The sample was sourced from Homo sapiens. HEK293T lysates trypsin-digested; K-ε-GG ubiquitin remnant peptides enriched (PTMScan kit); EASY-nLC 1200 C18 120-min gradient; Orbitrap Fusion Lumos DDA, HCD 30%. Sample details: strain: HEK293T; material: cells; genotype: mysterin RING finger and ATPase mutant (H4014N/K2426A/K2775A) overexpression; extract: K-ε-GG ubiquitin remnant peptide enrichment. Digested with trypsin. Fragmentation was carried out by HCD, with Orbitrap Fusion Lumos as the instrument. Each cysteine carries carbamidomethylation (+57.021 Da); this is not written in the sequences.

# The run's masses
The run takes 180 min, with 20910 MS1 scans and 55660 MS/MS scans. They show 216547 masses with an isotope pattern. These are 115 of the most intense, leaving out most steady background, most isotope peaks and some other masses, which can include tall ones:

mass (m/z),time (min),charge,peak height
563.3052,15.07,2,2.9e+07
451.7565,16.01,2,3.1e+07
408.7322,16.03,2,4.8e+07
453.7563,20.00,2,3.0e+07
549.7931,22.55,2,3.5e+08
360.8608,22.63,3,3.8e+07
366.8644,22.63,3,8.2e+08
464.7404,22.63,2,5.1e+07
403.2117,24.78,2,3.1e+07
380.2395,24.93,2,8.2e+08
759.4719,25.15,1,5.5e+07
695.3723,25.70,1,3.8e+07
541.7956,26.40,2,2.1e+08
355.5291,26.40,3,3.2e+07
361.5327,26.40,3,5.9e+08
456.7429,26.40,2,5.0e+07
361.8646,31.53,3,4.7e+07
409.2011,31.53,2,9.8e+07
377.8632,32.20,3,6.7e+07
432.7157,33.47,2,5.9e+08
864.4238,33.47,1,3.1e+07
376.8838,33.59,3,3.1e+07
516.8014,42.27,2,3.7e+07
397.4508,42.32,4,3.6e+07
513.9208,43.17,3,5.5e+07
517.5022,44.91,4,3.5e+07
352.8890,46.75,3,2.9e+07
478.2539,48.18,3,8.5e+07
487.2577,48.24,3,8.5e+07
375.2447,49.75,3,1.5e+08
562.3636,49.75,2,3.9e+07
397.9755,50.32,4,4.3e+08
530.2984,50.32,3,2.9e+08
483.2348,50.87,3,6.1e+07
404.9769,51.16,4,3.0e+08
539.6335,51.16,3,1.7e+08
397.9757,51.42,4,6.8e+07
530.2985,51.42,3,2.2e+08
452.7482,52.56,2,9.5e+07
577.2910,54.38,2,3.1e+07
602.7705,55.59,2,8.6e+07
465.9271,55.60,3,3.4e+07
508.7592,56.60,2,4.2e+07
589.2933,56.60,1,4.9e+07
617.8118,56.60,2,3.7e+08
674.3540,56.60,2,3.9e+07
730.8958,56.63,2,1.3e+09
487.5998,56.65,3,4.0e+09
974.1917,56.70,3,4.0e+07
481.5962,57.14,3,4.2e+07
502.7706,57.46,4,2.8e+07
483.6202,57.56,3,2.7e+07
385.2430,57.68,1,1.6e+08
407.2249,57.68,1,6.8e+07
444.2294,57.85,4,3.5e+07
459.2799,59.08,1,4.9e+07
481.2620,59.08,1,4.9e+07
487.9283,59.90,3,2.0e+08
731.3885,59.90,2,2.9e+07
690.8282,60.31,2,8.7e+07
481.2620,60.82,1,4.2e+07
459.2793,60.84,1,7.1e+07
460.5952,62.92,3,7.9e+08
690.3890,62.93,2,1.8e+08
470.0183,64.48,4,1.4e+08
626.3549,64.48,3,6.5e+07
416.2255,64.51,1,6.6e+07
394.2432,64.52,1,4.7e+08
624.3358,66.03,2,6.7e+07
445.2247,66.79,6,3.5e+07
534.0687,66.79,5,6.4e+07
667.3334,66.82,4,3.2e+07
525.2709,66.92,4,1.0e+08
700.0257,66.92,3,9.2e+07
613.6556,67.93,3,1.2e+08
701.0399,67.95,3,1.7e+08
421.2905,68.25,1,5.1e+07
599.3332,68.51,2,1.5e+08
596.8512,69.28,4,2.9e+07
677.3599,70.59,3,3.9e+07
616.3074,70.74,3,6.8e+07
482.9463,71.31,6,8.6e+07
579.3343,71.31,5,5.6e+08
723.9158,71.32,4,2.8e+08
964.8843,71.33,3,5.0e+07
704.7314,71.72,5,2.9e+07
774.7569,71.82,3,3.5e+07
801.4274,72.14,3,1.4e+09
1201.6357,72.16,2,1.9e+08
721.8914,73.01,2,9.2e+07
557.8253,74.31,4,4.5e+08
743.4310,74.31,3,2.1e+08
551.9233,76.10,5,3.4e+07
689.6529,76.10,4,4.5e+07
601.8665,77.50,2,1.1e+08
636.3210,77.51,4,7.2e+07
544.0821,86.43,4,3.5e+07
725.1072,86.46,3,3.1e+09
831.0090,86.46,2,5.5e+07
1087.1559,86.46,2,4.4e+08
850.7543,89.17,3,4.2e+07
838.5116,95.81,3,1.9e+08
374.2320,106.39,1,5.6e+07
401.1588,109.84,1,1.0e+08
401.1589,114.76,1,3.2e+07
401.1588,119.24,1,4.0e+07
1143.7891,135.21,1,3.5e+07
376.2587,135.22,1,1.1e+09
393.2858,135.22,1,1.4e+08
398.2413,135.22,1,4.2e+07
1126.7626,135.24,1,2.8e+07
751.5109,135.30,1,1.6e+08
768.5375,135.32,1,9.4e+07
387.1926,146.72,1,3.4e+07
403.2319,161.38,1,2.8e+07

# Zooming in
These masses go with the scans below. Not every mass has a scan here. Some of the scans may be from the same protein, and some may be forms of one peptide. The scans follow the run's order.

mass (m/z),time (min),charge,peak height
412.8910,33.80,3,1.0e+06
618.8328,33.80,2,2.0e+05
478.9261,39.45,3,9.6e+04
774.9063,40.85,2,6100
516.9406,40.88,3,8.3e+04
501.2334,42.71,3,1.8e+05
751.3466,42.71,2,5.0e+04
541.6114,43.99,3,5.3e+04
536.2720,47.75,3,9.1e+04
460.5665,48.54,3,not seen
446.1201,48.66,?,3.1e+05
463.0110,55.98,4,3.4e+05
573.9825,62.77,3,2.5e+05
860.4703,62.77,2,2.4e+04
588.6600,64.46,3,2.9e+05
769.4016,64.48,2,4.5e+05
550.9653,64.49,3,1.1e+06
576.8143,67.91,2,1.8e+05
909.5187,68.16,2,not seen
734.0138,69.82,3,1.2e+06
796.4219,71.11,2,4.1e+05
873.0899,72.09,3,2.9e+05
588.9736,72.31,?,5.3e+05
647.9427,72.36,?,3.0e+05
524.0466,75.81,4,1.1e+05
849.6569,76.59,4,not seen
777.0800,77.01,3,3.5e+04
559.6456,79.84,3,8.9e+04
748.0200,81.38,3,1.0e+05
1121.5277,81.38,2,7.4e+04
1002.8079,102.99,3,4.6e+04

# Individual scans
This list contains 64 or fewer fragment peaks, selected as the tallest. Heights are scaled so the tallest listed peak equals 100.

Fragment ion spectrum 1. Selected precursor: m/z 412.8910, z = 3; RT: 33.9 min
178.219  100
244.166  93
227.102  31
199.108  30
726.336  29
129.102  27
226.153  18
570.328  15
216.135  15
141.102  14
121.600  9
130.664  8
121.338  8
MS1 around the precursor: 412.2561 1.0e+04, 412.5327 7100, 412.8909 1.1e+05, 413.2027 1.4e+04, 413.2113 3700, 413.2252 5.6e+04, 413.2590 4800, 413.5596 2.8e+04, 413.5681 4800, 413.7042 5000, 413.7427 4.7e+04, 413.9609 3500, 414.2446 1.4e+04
Peak identities: y2 +PK (244.166); y6 (570.328); b2 +PE (227.102); y1-H2O (129.102); y2-H2O (226.153); a2 (199.108)
Best match: PEPTK(gg)SAPAPK (0.90)

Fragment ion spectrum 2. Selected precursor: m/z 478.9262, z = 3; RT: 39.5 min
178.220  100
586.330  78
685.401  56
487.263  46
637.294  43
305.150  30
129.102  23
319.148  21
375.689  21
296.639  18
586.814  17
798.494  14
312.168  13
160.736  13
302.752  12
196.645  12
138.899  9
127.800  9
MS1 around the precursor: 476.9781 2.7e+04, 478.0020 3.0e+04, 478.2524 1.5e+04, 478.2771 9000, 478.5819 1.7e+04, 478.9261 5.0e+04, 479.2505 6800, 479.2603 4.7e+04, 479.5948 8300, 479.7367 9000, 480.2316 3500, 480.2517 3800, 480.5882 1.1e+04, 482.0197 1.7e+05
Peak identities: y5 (487.263); y6 +V (586.330); y7 +V (685.401); y8 +I (798.494); b5 (637.294); b5^2 (319.148); b6^2 +I (375.689); y3-NH3 (312.168)
Best match: KNCPHIVVGTPGR (0.90)

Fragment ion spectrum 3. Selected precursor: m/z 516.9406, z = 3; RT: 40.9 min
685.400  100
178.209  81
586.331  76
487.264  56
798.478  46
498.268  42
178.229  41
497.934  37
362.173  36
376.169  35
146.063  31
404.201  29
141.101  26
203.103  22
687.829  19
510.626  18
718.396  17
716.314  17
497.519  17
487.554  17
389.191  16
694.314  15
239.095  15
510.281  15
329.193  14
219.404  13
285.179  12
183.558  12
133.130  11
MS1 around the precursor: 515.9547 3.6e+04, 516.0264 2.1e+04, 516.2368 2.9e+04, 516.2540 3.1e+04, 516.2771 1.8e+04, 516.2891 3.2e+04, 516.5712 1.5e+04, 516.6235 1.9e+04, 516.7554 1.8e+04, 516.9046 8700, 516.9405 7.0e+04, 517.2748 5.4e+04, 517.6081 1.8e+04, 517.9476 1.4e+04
Against scan 2, this peptide measures about 114.04 Da heavier. Recurring here: scan 2's y5, y6, y7 and y8. Shifted by that mass, divided by the ion's charge: scan 2's b5^2 to 376.169.
Peak identities: y3 +PGR (329.193); y5 +GT (487.264); y6 +V (586.331); y7 +V (685.400); y8 +I (798.478); b5^2 (376.169)
Best match: K(gg)NCPHIVVGTPGR (0.90)

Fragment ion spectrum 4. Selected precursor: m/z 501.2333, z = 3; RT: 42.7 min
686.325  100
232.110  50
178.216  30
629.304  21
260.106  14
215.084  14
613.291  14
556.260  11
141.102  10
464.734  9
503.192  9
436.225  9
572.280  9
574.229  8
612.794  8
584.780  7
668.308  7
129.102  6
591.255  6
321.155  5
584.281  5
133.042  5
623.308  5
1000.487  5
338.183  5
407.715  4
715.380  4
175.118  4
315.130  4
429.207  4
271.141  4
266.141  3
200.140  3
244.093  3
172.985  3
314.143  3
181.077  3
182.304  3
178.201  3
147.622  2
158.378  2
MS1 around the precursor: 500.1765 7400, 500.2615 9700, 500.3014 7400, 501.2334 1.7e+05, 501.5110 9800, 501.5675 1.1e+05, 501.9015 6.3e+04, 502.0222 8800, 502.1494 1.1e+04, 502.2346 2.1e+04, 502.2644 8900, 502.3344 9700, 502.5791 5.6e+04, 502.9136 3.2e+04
Peak identities: y1 +R (175.118); y2 +Y (338.183); y4 +SF (572.280); y5 +G (629.304); y6 +G (686.325); y7^2 +K(gg) (464.734); b2 +CV (260.106); b4 +QD (503.192); b5 +A (574.229); y2-NH3 (321.155); y6-H2O (668.308); y10-H2O^2 (612.794); y10-NH3^2 (613.291); a1 (133.042); a2 (232.110); QD internal (244.093); QDA internal (315.130); DAK(gg) internal (429.207)
Best match: CVQDAK(gg)GGSFYR (0.99)

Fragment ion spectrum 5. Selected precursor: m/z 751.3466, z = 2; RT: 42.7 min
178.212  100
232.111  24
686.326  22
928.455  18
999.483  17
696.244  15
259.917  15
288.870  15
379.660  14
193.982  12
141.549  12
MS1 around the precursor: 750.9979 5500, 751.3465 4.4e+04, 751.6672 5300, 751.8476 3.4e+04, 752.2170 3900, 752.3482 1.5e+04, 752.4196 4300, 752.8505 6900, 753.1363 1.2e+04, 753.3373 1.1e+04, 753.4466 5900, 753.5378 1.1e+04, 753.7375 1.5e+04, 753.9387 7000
Peak identities: y6 (686.326); y7 +K(gg) (928.455); y8 +A (999.483); a2 (232.111)
Best match: CVQDAK(gg)GGSFYR (0.90)

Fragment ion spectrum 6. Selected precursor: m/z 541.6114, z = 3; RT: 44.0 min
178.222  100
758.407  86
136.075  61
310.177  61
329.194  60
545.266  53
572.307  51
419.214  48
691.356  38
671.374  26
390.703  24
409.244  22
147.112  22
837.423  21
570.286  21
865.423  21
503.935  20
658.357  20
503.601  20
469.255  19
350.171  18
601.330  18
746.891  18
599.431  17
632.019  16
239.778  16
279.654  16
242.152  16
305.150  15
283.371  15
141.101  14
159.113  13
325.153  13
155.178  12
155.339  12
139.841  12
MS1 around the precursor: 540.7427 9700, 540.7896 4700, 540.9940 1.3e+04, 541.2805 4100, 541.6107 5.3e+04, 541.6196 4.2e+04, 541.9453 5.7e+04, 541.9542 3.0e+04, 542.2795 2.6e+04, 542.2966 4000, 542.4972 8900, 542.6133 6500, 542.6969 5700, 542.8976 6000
Peak identities: y1 +K (147.112); y2 +Y (310.177); y3 +V (409.244); y4 +Y (572.307); y5 +V (671.374); y6 +S (758.407); b6 (865.423); b3-NH3 (469.255); a6 (837.423); YSV internal (350.171); Imm-Y (136.075)
Best match: SRK(gg)ESYSVYVYK (0.99)

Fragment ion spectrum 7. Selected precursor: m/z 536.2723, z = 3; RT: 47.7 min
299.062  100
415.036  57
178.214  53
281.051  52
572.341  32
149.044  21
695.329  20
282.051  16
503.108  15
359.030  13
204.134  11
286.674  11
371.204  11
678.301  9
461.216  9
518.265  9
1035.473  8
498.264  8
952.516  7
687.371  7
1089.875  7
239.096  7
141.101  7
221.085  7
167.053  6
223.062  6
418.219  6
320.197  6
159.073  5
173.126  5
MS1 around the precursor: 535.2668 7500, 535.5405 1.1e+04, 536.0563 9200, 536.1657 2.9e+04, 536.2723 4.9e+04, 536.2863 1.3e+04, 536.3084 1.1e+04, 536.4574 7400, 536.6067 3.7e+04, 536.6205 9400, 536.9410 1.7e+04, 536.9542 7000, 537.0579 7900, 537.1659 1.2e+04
Peak identities: y2 +GK (204.134); y6 (572.341); y6^2 (286.674); y7 +D (687.371); b3 +RVD (371.204); b4 +F (518.265); b5 +C (678.301); b7 +K(gg)D (1035.473)
Best match: RVDFCK(gg)DPSAIGK (0.99)

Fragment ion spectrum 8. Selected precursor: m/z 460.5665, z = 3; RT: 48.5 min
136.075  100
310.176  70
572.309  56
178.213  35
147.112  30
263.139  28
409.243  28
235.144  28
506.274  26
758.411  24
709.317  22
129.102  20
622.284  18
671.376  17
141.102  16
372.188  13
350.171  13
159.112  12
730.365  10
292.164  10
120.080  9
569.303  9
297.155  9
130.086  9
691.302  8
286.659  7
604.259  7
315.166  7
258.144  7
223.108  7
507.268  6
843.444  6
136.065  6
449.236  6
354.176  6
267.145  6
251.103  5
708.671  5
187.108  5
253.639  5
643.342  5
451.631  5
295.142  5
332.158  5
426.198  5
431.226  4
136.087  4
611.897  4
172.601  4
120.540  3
Compared with scan 6, the neutral mass is about 243.13 Da lighter. The peaks in common include scan 6's y1, y2, y3, y4, y5 and y6. Moved by the same mass: that scan's b6 to 622.284 (b4 here).
Peak identities: y1 +K (147.112); y2 +Y (310.176); y3 +V (409.243); y4 +Y (572.309); y4^2 (286.659); y5 +V (671.376); y6 +S (758.411); b2 +K(gg)E (372.188); b4 +SY (622.284); b5 +S (709.317); y1-H2O (129.102); y1-NH3 (130.086); y2-H2O (292.164); b2-H2O (354.176); b5-H2O (691.302); a3 (431.226); SV-CO internal (159.112); SV internal (187.108); SY-CO internal (223.108); VY-CO internal (235.144); SY internal (251.103); VY internal (263.139); YSV-H2O internal (332.158); YSV internal (350.171); Imm-Y (136.075)
Best match: K(gg)ESYSVYVYK (0.99)

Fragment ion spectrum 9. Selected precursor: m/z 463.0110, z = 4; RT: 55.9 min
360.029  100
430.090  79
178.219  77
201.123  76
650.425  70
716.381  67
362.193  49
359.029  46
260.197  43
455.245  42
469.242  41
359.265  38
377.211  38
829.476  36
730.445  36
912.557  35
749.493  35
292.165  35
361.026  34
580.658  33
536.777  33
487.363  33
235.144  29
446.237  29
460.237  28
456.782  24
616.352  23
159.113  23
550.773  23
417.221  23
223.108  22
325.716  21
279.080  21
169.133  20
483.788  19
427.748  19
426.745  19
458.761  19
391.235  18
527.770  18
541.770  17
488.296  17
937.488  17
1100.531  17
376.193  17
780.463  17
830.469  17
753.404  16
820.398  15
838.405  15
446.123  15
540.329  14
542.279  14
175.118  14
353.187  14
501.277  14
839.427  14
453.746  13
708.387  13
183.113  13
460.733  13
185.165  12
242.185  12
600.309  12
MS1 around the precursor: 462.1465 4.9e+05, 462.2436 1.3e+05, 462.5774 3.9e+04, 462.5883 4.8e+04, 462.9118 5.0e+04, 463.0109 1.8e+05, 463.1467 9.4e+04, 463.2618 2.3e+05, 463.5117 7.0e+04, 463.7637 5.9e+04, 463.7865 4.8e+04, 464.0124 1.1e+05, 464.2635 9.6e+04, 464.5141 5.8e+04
Peak identities: y2 +LK (260.197); y3 +V (359.265); y4 +K (487.363); y5 +Y (650.425); y5^2 (325.716); y6 +V (749.493); y7 +Y (912.557); y7^2 (456.782); b4 (501.277); b6^2 +SY (376.193); b7 +S (838.405); b8^2 +V (469.242); b9 +Y (1100.531); b9^2 (550.773); b10^2 +V (600.309); y2-H2O (242.185); b7-H2O (820.398); b8-H2O^2 (460.237); b8-NH3^2 (460.733); b9-H2O^2 (541.770); prec-NH3^4 (458.761); VYK internal (391.235)
Best match: SRKESYSVYVYKVLK (0.99)

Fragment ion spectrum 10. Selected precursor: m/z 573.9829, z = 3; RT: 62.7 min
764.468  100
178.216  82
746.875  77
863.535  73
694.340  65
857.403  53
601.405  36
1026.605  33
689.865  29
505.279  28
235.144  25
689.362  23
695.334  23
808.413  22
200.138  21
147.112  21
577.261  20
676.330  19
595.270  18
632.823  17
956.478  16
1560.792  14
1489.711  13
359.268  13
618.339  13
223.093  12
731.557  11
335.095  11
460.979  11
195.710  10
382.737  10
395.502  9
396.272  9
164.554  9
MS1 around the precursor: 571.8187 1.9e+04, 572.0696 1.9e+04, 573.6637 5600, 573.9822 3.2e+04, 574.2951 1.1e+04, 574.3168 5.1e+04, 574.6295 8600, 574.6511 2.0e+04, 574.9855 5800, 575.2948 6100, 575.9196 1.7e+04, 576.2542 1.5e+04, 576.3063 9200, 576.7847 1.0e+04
Peak identities: y1 +K (147.112); y3 +VL (359.268); y4 +K(gg) (601.405); y5 +Y (764.468); y5^2 (382.737); y6 +V (863.535); y7 +Y (1026.605); b5 (595.270); b6 +V (694.340); b7 +Y (857.403); b8 +V (956.478); b5-H2O (577.261); b6-H2O (676.330); VYK(gg) internal (505.279)
Best match: KESYSVYVYK(gg)VLK (0.99)

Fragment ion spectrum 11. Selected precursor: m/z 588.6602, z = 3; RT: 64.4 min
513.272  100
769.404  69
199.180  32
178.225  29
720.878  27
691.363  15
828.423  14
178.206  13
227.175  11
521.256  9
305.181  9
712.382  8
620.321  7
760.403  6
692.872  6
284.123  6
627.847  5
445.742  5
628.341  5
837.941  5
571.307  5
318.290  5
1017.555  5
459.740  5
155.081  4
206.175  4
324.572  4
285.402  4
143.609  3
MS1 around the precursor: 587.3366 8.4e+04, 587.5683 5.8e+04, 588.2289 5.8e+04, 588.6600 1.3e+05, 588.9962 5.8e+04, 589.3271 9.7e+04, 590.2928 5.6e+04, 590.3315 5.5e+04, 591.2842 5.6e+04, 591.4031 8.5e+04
Peak identities: y3 +GTK (305.181); y5 +SE (521.256); y6 +V (620.321); y7 +A (691.363); y8 +H (828.423); y10^2 +AK(gg) (571.307); y11^2 +L (627.847); y13^2 +GE (720.878); y14^2 +P (769.404); y14^3 (513.272); b2 +LL (227.175); y14-H2O^2 (760.403); a2 (199.180); PG internal (155.081); PGE internal (284.123)
Best match: LLPGELAK(gg)HAVSEGTK (0.99)

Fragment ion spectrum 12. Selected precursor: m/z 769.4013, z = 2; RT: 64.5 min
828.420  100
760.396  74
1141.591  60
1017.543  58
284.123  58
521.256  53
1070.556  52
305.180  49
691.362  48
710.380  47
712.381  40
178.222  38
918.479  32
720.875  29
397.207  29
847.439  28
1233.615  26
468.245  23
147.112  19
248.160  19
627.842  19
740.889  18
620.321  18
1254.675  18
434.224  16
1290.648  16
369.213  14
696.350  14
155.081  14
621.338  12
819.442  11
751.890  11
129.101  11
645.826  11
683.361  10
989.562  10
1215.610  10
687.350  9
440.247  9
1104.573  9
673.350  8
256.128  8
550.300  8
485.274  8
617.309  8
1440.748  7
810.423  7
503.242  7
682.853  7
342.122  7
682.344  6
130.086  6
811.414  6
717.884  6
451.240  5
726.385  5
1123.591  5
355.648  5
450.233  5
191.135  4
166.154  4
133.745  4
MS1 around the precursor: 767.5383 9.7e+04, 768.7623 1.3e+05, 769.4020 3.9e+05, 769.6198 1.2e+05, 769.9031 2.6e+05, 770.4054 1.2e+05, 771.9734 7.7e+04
Compared with scan 11, the neutral mass is about 226.17 Da lighter. The two peak together, so the shorter may have broken off the longer in the ion source. Recurring here: that scan's y3, y5, y6, y7, y8, y11^2 and y13^2.
Peak identities: y1 +K (147.112); y2 +T (248.160); y3 +G (305.180); y4 +E (434.224); y5 +S (521.256); y6 +V (620.321); y7 +A (691.362); y8 +H (828.420); y9 +K(gg) (1070.556); y10 +A (1141.591); y11 +L (1254.675); y11^2 (627.842); y13 +GE (1440.748); y13^2 (720.875); b2 +PG (155.081); b3 +E (284.123); b4 +L (397.207); b5 +A (468.245); b6 +K(gg) (710.380); b7 +H (847.439); b8 +A (918.479); b9 +V (1017.543); b10 +S (1104.573); b11 +E (1233.615); b11^2 (617.309); b12 +G (1290.648); b12^2 (645.826); b13^2 +T (696.350); y1-H2O (129.101); y1-NH3 (130.086); y5-H2O (503.242); y7-H2O (673.350); y10-H2O (1123.591); y12-H2O^2 (683.361); b5-H2O (450.233); b11-H2O (1215.610); b13-H2O^2 (687.350); a3 (256.128); a4 (369.213); a5 (440.247); a7 (819.442); prec-H2O^2 (760.396); AK(gg)H internal (451.240)
Best match: PGELAK(gg)HAVSEGTK (0.99)

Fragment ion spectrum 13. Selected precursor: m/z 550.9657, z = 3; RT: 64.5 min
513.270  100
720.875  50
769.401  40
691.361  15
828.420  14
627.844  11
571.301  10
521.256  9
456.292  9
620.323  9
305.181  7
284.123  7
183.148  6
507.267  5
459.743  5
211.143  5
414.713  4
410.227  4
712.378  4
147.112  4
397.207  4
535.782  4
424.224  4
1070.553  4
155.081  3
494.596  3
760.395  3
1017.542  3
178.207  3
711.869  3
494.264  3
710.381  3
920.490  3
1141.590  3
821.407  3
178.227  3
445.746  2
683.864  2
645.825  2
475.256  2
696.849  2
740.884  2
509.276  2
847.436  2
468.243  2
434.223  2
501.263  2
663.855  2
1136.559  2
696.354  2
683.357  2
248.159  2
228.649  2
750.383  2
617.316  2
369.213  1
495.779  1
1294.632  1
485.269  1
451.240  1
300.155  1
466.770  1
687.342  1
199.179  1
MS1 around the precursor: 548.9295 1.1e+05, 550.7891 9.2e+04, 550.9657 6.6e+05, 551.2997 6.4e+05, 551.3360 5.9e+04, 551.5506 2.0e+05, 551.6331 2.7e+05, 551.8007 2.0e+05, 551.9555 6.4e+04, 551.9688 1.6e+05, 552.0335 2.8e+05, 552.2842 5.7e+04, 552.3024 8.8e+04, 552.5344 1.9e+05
Against scan 11, the neutral mass is about 113.08 Da lighter. The two peak together, so the shorter may have broken off the longer in the ion source. The peaks in common include scan 11's y6, y7, y8, y10^2, y11^2, y13^2, y14^2 and y14^3.
Peak identities: y1 +K (147.112); y2 +T (248.159); y3 +G (305.181); y4 +E (434.223); y5 +S (521.256); y6 +V (620.323); y7 +A (691.361); y8 +H (828.420); y8^2 (414.713); y9 +K(gg) (1070.553); y9^2 (535.782); y10 +A (1141.590); y10^2 (571.301); y11^2 +L (627.844); y13^2 +GE (720.875); y14^2 +P (769.401); y14^3 (513.270); b2 +LP (211.143); b4 +GE (397.207); y12-H2O^2 (683.357); y13-H2O^2 (711.869); y14-H2O^2 (760.395); a2 (183.148); a4 (369.213); PG internal (155.081); PGE internal (284.123); GEL internal (300.155); AK(gg)H internal (451.240); PGELA internal (468.243); PGELAK(gg) internal (710.381); y12-H2O^2 M+1 (683.864)
Best match: LPGELAK(gg)HAVSEGTK (0.99)

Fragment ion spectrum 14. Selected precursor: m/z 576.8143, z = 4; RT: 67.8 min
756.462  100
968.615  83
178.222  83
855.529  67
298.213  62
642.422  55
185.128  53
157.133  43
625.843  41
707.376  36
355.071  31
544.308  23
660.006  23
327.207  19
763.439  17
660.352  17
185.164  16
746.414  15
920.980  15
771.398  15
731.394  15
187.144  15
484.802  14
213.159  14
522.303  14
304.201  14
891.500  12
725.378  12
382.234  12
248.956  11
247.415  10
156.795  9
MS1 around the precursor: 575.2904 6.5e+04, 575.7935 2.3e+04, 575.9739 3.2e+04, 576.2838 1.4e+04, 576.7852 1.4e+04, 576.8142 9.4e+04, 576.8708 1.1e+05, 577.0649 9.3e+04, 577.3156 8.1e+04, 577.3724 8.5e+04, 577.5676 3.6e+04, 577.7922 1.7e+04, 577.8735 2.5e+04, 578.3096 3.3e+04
Peak identities: y8^2 (544.308); y9^2 +Y (625.843); y10^2 +Y (707.376); y11^2 +Q (771.398); b5 (522.303); b7 +LQ (763.439); b8 +Q (891.500); b7-NH3 (746.414); a2 (187.144)
Best match: LTLHGLQQYYVKLKDNEK(gg) (0.60) or LTLHGLQQYYVK(gg)LKDNEK (0.25)

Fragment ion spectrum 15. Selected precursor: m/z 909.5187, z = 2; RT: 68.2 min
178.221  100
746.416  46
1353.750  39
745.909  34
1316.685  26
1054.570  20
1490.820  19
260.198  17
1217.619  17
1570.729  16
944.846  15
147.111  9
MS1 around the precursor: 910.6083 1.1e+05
Peak identities: y1 +K (147.111); y2 +L (260.198); y10 (1353.750); y11 +H (1490.820); y11^2 (745.909); b9 (1054.570); b10 +Y (1217.619); b11 +V (1316.685); b7-NH3 (746.416)
Best match: LTLHGLQQYYVK(gg)LK (0.99)

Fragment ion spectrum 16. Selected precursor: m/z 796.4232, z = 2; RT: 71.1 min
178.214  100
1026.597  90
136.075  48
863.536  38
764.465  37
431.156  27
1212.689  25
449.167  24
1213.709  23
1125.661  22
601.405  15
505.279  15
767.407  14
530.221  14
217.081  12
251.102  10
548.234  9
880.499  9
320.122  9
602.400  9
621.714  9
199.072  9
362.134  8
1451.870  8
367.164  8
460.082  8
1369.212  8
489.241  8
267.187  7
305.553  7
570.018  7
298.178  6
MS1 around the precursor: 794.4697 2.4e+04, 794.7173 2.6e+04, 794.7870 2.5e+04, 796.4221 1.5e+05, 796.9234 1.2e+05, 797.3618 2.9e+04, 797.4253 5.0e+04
Relative to scan 10, the neutral mass is about 128.10 Da lighter. Shared peaks include that scan's y4, y5, y6 and y7.
Peak identities: y4 (601.405); y5 +Y (764.465); y6 +V (863.536); y7 +Y (1026.597); y8 +V (1125.661); y9 +S (1212.689); b2 +ES (217.081); b2-H2O (199.072); b3-H2O (362.134); b4-H2O (449.167); b5-H2O (548.234); SY internal (251.102); VYK(gg) internal (505.279); Imm-Y (136.075)
Best match: ESYSVYVYK(gg)VLK (0.80) or ESYSVYVYKVLK(gg) (0.15)

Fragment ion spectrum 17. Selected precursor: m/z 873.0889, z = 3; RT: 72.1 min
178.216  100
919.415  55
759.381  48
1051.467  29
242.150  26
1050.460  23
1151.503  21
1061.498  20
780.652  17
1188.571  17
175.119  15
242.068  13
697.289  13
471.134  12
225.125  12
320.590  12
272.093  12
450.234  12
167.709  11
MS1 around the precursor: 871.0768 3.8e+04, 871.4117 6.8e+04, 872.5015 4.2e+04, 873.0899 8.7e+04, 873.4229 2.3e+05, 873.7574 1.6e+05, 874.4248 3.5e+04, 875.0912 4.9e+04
Peak identities: y1 +R (175.119); y6 (759.381); y7 +C (919.415); y8 +M (1050.460); y9 +T (1151.503); y18^2 (1188.571); b2 +LQ (242.150); b2-NH3 (225.125); y8 M+1 (1051.467)
Best match: LQQQLQDIK(gg)EQTMCPVCLDR (0.90)

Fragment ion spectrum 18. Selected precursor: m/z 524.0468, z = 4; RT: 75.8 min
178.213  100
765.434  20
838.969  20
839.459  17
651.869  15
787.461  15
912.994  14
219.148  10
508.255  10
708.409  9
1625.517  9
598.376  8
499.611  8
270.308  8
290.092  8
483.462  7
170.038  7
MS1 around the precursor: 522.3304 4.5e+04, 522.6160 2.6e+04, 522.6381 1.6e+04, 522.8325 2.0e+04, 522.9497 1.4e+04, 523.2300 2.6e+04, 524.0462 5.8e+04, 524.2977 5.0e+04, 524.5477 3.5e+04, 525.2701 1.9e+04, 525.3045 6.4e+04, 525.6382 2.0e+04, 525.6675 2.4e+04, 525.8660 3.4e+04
Peak identities: y10^2 (651.869); y11^2 +L (708.409); y13^2 +GG (765.434); y14^2 +F (838.969)
Best match: VAVFFGGLSIKK(gg)DEEVLK (0.30) or VAVFFGGLSIK(gg)KDEEVLK (0.25)

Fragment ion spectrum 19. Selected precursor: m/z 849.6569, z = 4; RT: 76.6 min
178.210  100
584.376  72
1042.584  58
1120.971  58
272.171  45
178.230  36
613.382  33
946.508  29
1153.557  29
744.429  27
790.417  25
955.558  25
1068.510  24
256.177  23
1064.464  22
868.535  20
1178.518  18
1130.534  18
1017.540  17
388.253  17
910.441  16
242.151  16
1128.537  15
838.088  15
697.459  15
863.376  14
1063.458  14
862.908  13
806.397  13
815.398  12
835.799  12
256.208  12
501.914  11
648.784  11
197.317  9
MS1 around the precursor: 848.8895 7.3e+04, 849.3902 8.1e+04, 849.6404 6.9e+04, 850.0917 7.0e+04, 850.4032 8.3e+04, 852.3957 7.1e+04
Peak identities: y3 +LQK (388.253); y5 +PV (584.376); y6 +I (697.459); y8 +GN (868.535); y9 +S (955.558); y10 +S (1042.584); b2 +RV (256.177); b5 +PFI (613.382); b6 +M (744.429); b10 (1178.518); b18^2 (1063.458); b19^2 +D (1120.971); LQ internal (242.151)
Best match: RVPFIMCCGGK(gg)SSEDATDDISSGNIPVLQK (0.90)

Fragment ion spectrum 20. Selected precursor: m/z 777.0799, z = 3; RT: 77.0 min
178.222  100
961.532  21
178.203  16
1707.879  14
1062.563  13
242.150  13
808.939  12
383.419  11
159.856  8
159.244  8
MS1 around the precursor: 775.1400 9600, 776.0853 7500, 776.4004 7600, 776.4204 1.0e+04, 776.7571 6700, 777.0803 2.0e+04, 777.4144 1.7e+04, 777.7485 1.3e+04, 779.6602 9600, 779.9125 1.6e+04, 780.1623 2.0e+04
Peak identities: y8 (961.532); y9 +T (1062.563); y15^2 (808.939); b3 +AGL (242.150)
Best match: AGLLTEQAPGDTLTAVESK(gg)VSK (0.55) or AGLLTEQAPGDTLTAVESKVSK(gg) (0.05)

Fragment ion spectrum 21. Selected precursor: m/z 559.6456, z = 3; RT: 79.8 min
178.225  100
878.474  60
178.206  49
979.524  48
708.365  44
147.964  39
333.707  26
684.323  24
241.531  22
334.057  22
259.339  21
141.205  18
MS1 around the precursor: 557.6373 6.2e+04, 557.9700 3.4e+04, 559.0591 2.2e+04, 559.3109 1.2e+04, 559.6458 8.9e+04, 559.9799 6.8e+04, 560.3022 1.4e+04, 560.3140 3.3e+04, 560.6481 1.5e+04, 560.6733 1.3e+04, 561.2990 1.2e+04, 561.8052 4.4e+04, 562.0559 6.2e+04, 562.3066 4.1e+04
Peak identities: y5 (708.365); y7 +GL (878.474); y8 +T (979.524)
Best match: IEIQTLTGLFK(gg)GDK (0.45) or IEIQTLTGLFKGDK(gg) (0.10)

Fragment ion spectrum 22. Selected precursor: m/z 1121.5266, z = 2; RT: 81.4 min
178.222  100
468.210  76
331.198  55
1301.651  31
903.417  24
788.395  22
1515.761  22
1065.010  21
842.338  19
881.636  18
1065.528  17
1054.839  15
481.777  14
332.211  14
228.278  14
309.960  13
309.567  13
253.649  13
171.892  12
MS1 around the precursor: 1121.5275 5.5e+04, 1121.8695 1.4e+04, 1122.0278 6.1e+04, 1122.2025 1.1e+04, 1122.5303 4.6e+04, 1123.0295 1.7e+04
Peak identities: y3 +PSK (331.198); y7 (788.395); y8 +D (903.417); y11 +GK(gg)V (1301.651); b4 (468.210); b7 +MQD (842.338)
Best match: (pyro)-QLQDMQDVGK(gg)VDAAWEPSK (0.90)

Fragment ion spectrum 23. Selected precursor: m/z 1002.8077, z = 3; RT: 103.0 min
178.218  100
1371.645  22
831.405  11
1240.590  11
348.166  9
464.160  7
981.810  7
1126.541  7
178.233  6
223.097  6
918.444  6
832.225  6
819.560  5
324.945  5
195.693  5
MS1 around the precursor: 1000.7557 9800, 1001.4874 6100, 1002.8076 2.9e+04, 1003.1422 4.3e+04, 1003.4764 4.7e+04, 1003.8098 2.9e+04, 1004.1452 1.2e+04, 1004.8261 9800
Peak identities: y9 (1126.541); y10 +N (1240.590); y11 +M (1371.645); b3 +(pyro)-QVH (348.166); b8 (831.405); b9 +S (918.444)
Best match: (pyro)-QVHPDTGISSK(gg)AM(ox)GIMNSFVNDIFER (0.60)

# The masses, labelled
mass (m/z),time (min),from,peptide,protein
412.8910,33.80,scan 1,PEPTK(gg)SAPAPK,H2BC5
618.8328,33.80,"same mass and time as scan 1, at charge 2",PEPTK(gg)SAPAPK,H2BC5
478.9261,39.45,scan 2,KNCPHIVVGTPGR,DDX39B
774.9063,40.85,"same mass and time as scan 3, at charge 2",K(gg)NCPHIVVGTPGR,DDX39B
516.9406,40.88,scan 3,K(gg)NCPHIVVGTPGR,DDX39B
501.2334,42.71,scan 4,CVQDAK(gg)GGSFYR,MIB1
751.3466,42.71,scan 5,CVQDAK(gg)GGSFYR,MIB1
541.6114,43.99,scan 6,SRK(gg)ESYSVYVYK,H2BC5 (or a close relative)
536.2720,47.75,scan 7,RVDFCK(gg)DPSAIGK,CASP6
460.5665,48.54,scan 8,K(gg)ESYSVYVYK,H2BC5 (or a close relative)
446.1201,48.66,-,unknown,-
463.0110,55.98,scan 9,SRKESYSVYVYKVLK,H2BC5 (or a close relative)
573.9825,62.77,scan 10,KESYSVYVYK(gg)VLK,H2BC5 (or a close relative)
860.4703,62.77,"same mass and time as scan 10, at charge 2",KESYSVYVYK(gg)VLK,H2BC5 (or a close relative)
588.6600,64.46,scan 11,LLPGELAK(gg)HAVSEGTK,H2BC5 (or a close relative)
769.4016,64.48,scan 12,PGELAK(gg)HAVSEGTK,H2BC5 (or a close relative)
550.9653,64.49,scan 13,LPGELAK(gg)HAVSEGTK,H2BC5 (or a close relative)
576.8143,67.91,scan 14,LTLHGLQQYYVKLKDNEK(gg) (site uncertain),DDX39B
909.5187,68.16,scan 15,LTLHGLQQYYVK(gg)LK,DDX39B (or a close relative)
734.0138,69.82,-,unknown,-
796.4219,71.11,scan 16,ESYSVYVYK(gg)VLK (site uncertain),H2BC5 (or a close relative)
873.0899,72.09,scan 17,LQQQLQDIK(gg)EQTMCPVCLDR,MIB1
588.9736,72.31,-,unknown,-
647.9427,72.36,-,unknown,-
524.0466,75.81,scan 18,VAVFFGGLSIKK(gg)DEEVLK (only a guess),"DDX39B, if the peptide is right"
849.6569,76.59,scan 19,RVPFIMCCGGK(gg)SSEDATDDISSGNIPVLQK,MIB1
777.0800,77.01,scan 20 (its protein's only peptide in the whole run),AGLLTEQAPGDTLTAVESK(gg)VSK (uncertain),"VPS33B, if the peptide is right (rests on one peptide)"
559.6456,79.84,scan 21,IEIQTLTGLFK(gg)GDK (only a guess),"CASP6, if the peptide is right"
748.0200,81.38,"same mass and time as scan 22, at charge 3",(pyro)-QLQDMQDVGK(gg)VDAAWEPSK,MIB1
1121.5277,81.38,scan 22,(pyro)-QLQDMQDVGK(gg)VDAAWEPSK,MIB1
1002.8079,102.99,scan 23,(pyro)-QVHPDTGISSK(gg)AM(ox)GIMNSFVNDIFER (uncertain),"H2BC5 (or a close relative), if the peptide is right"

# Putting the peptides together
- Scans 1, 6, 8, 9, 10, 11, 12, 13 and 16: 9 peptides of Histone H2B type 1-D (H2BC5, P58876). These scans cover residues 2-12, 33-47 and 102-117 of its 126 residues. 8 of the peptides could also come from a close relative. Scan 23 may belong here too.
- Scans 2, 3, 14 and 15: 3 peptides of Spliceosome RNA helicase DDX39B (DDX39B, Q13838). These scans cover residues 163-175 and 257-274 of its 428 residues. 1 of the peptides could also come from a close relative. Scan 18 may belong here too.
- Scans 4, 5, 17, 19 and 22: 4 peptides of E3 ubiquitin-protein ligase MIB1 (MIB1, Q86YT6). These scans cover residues 217-228, 717-735, 907-936 and 950-969 of its 1006 residues.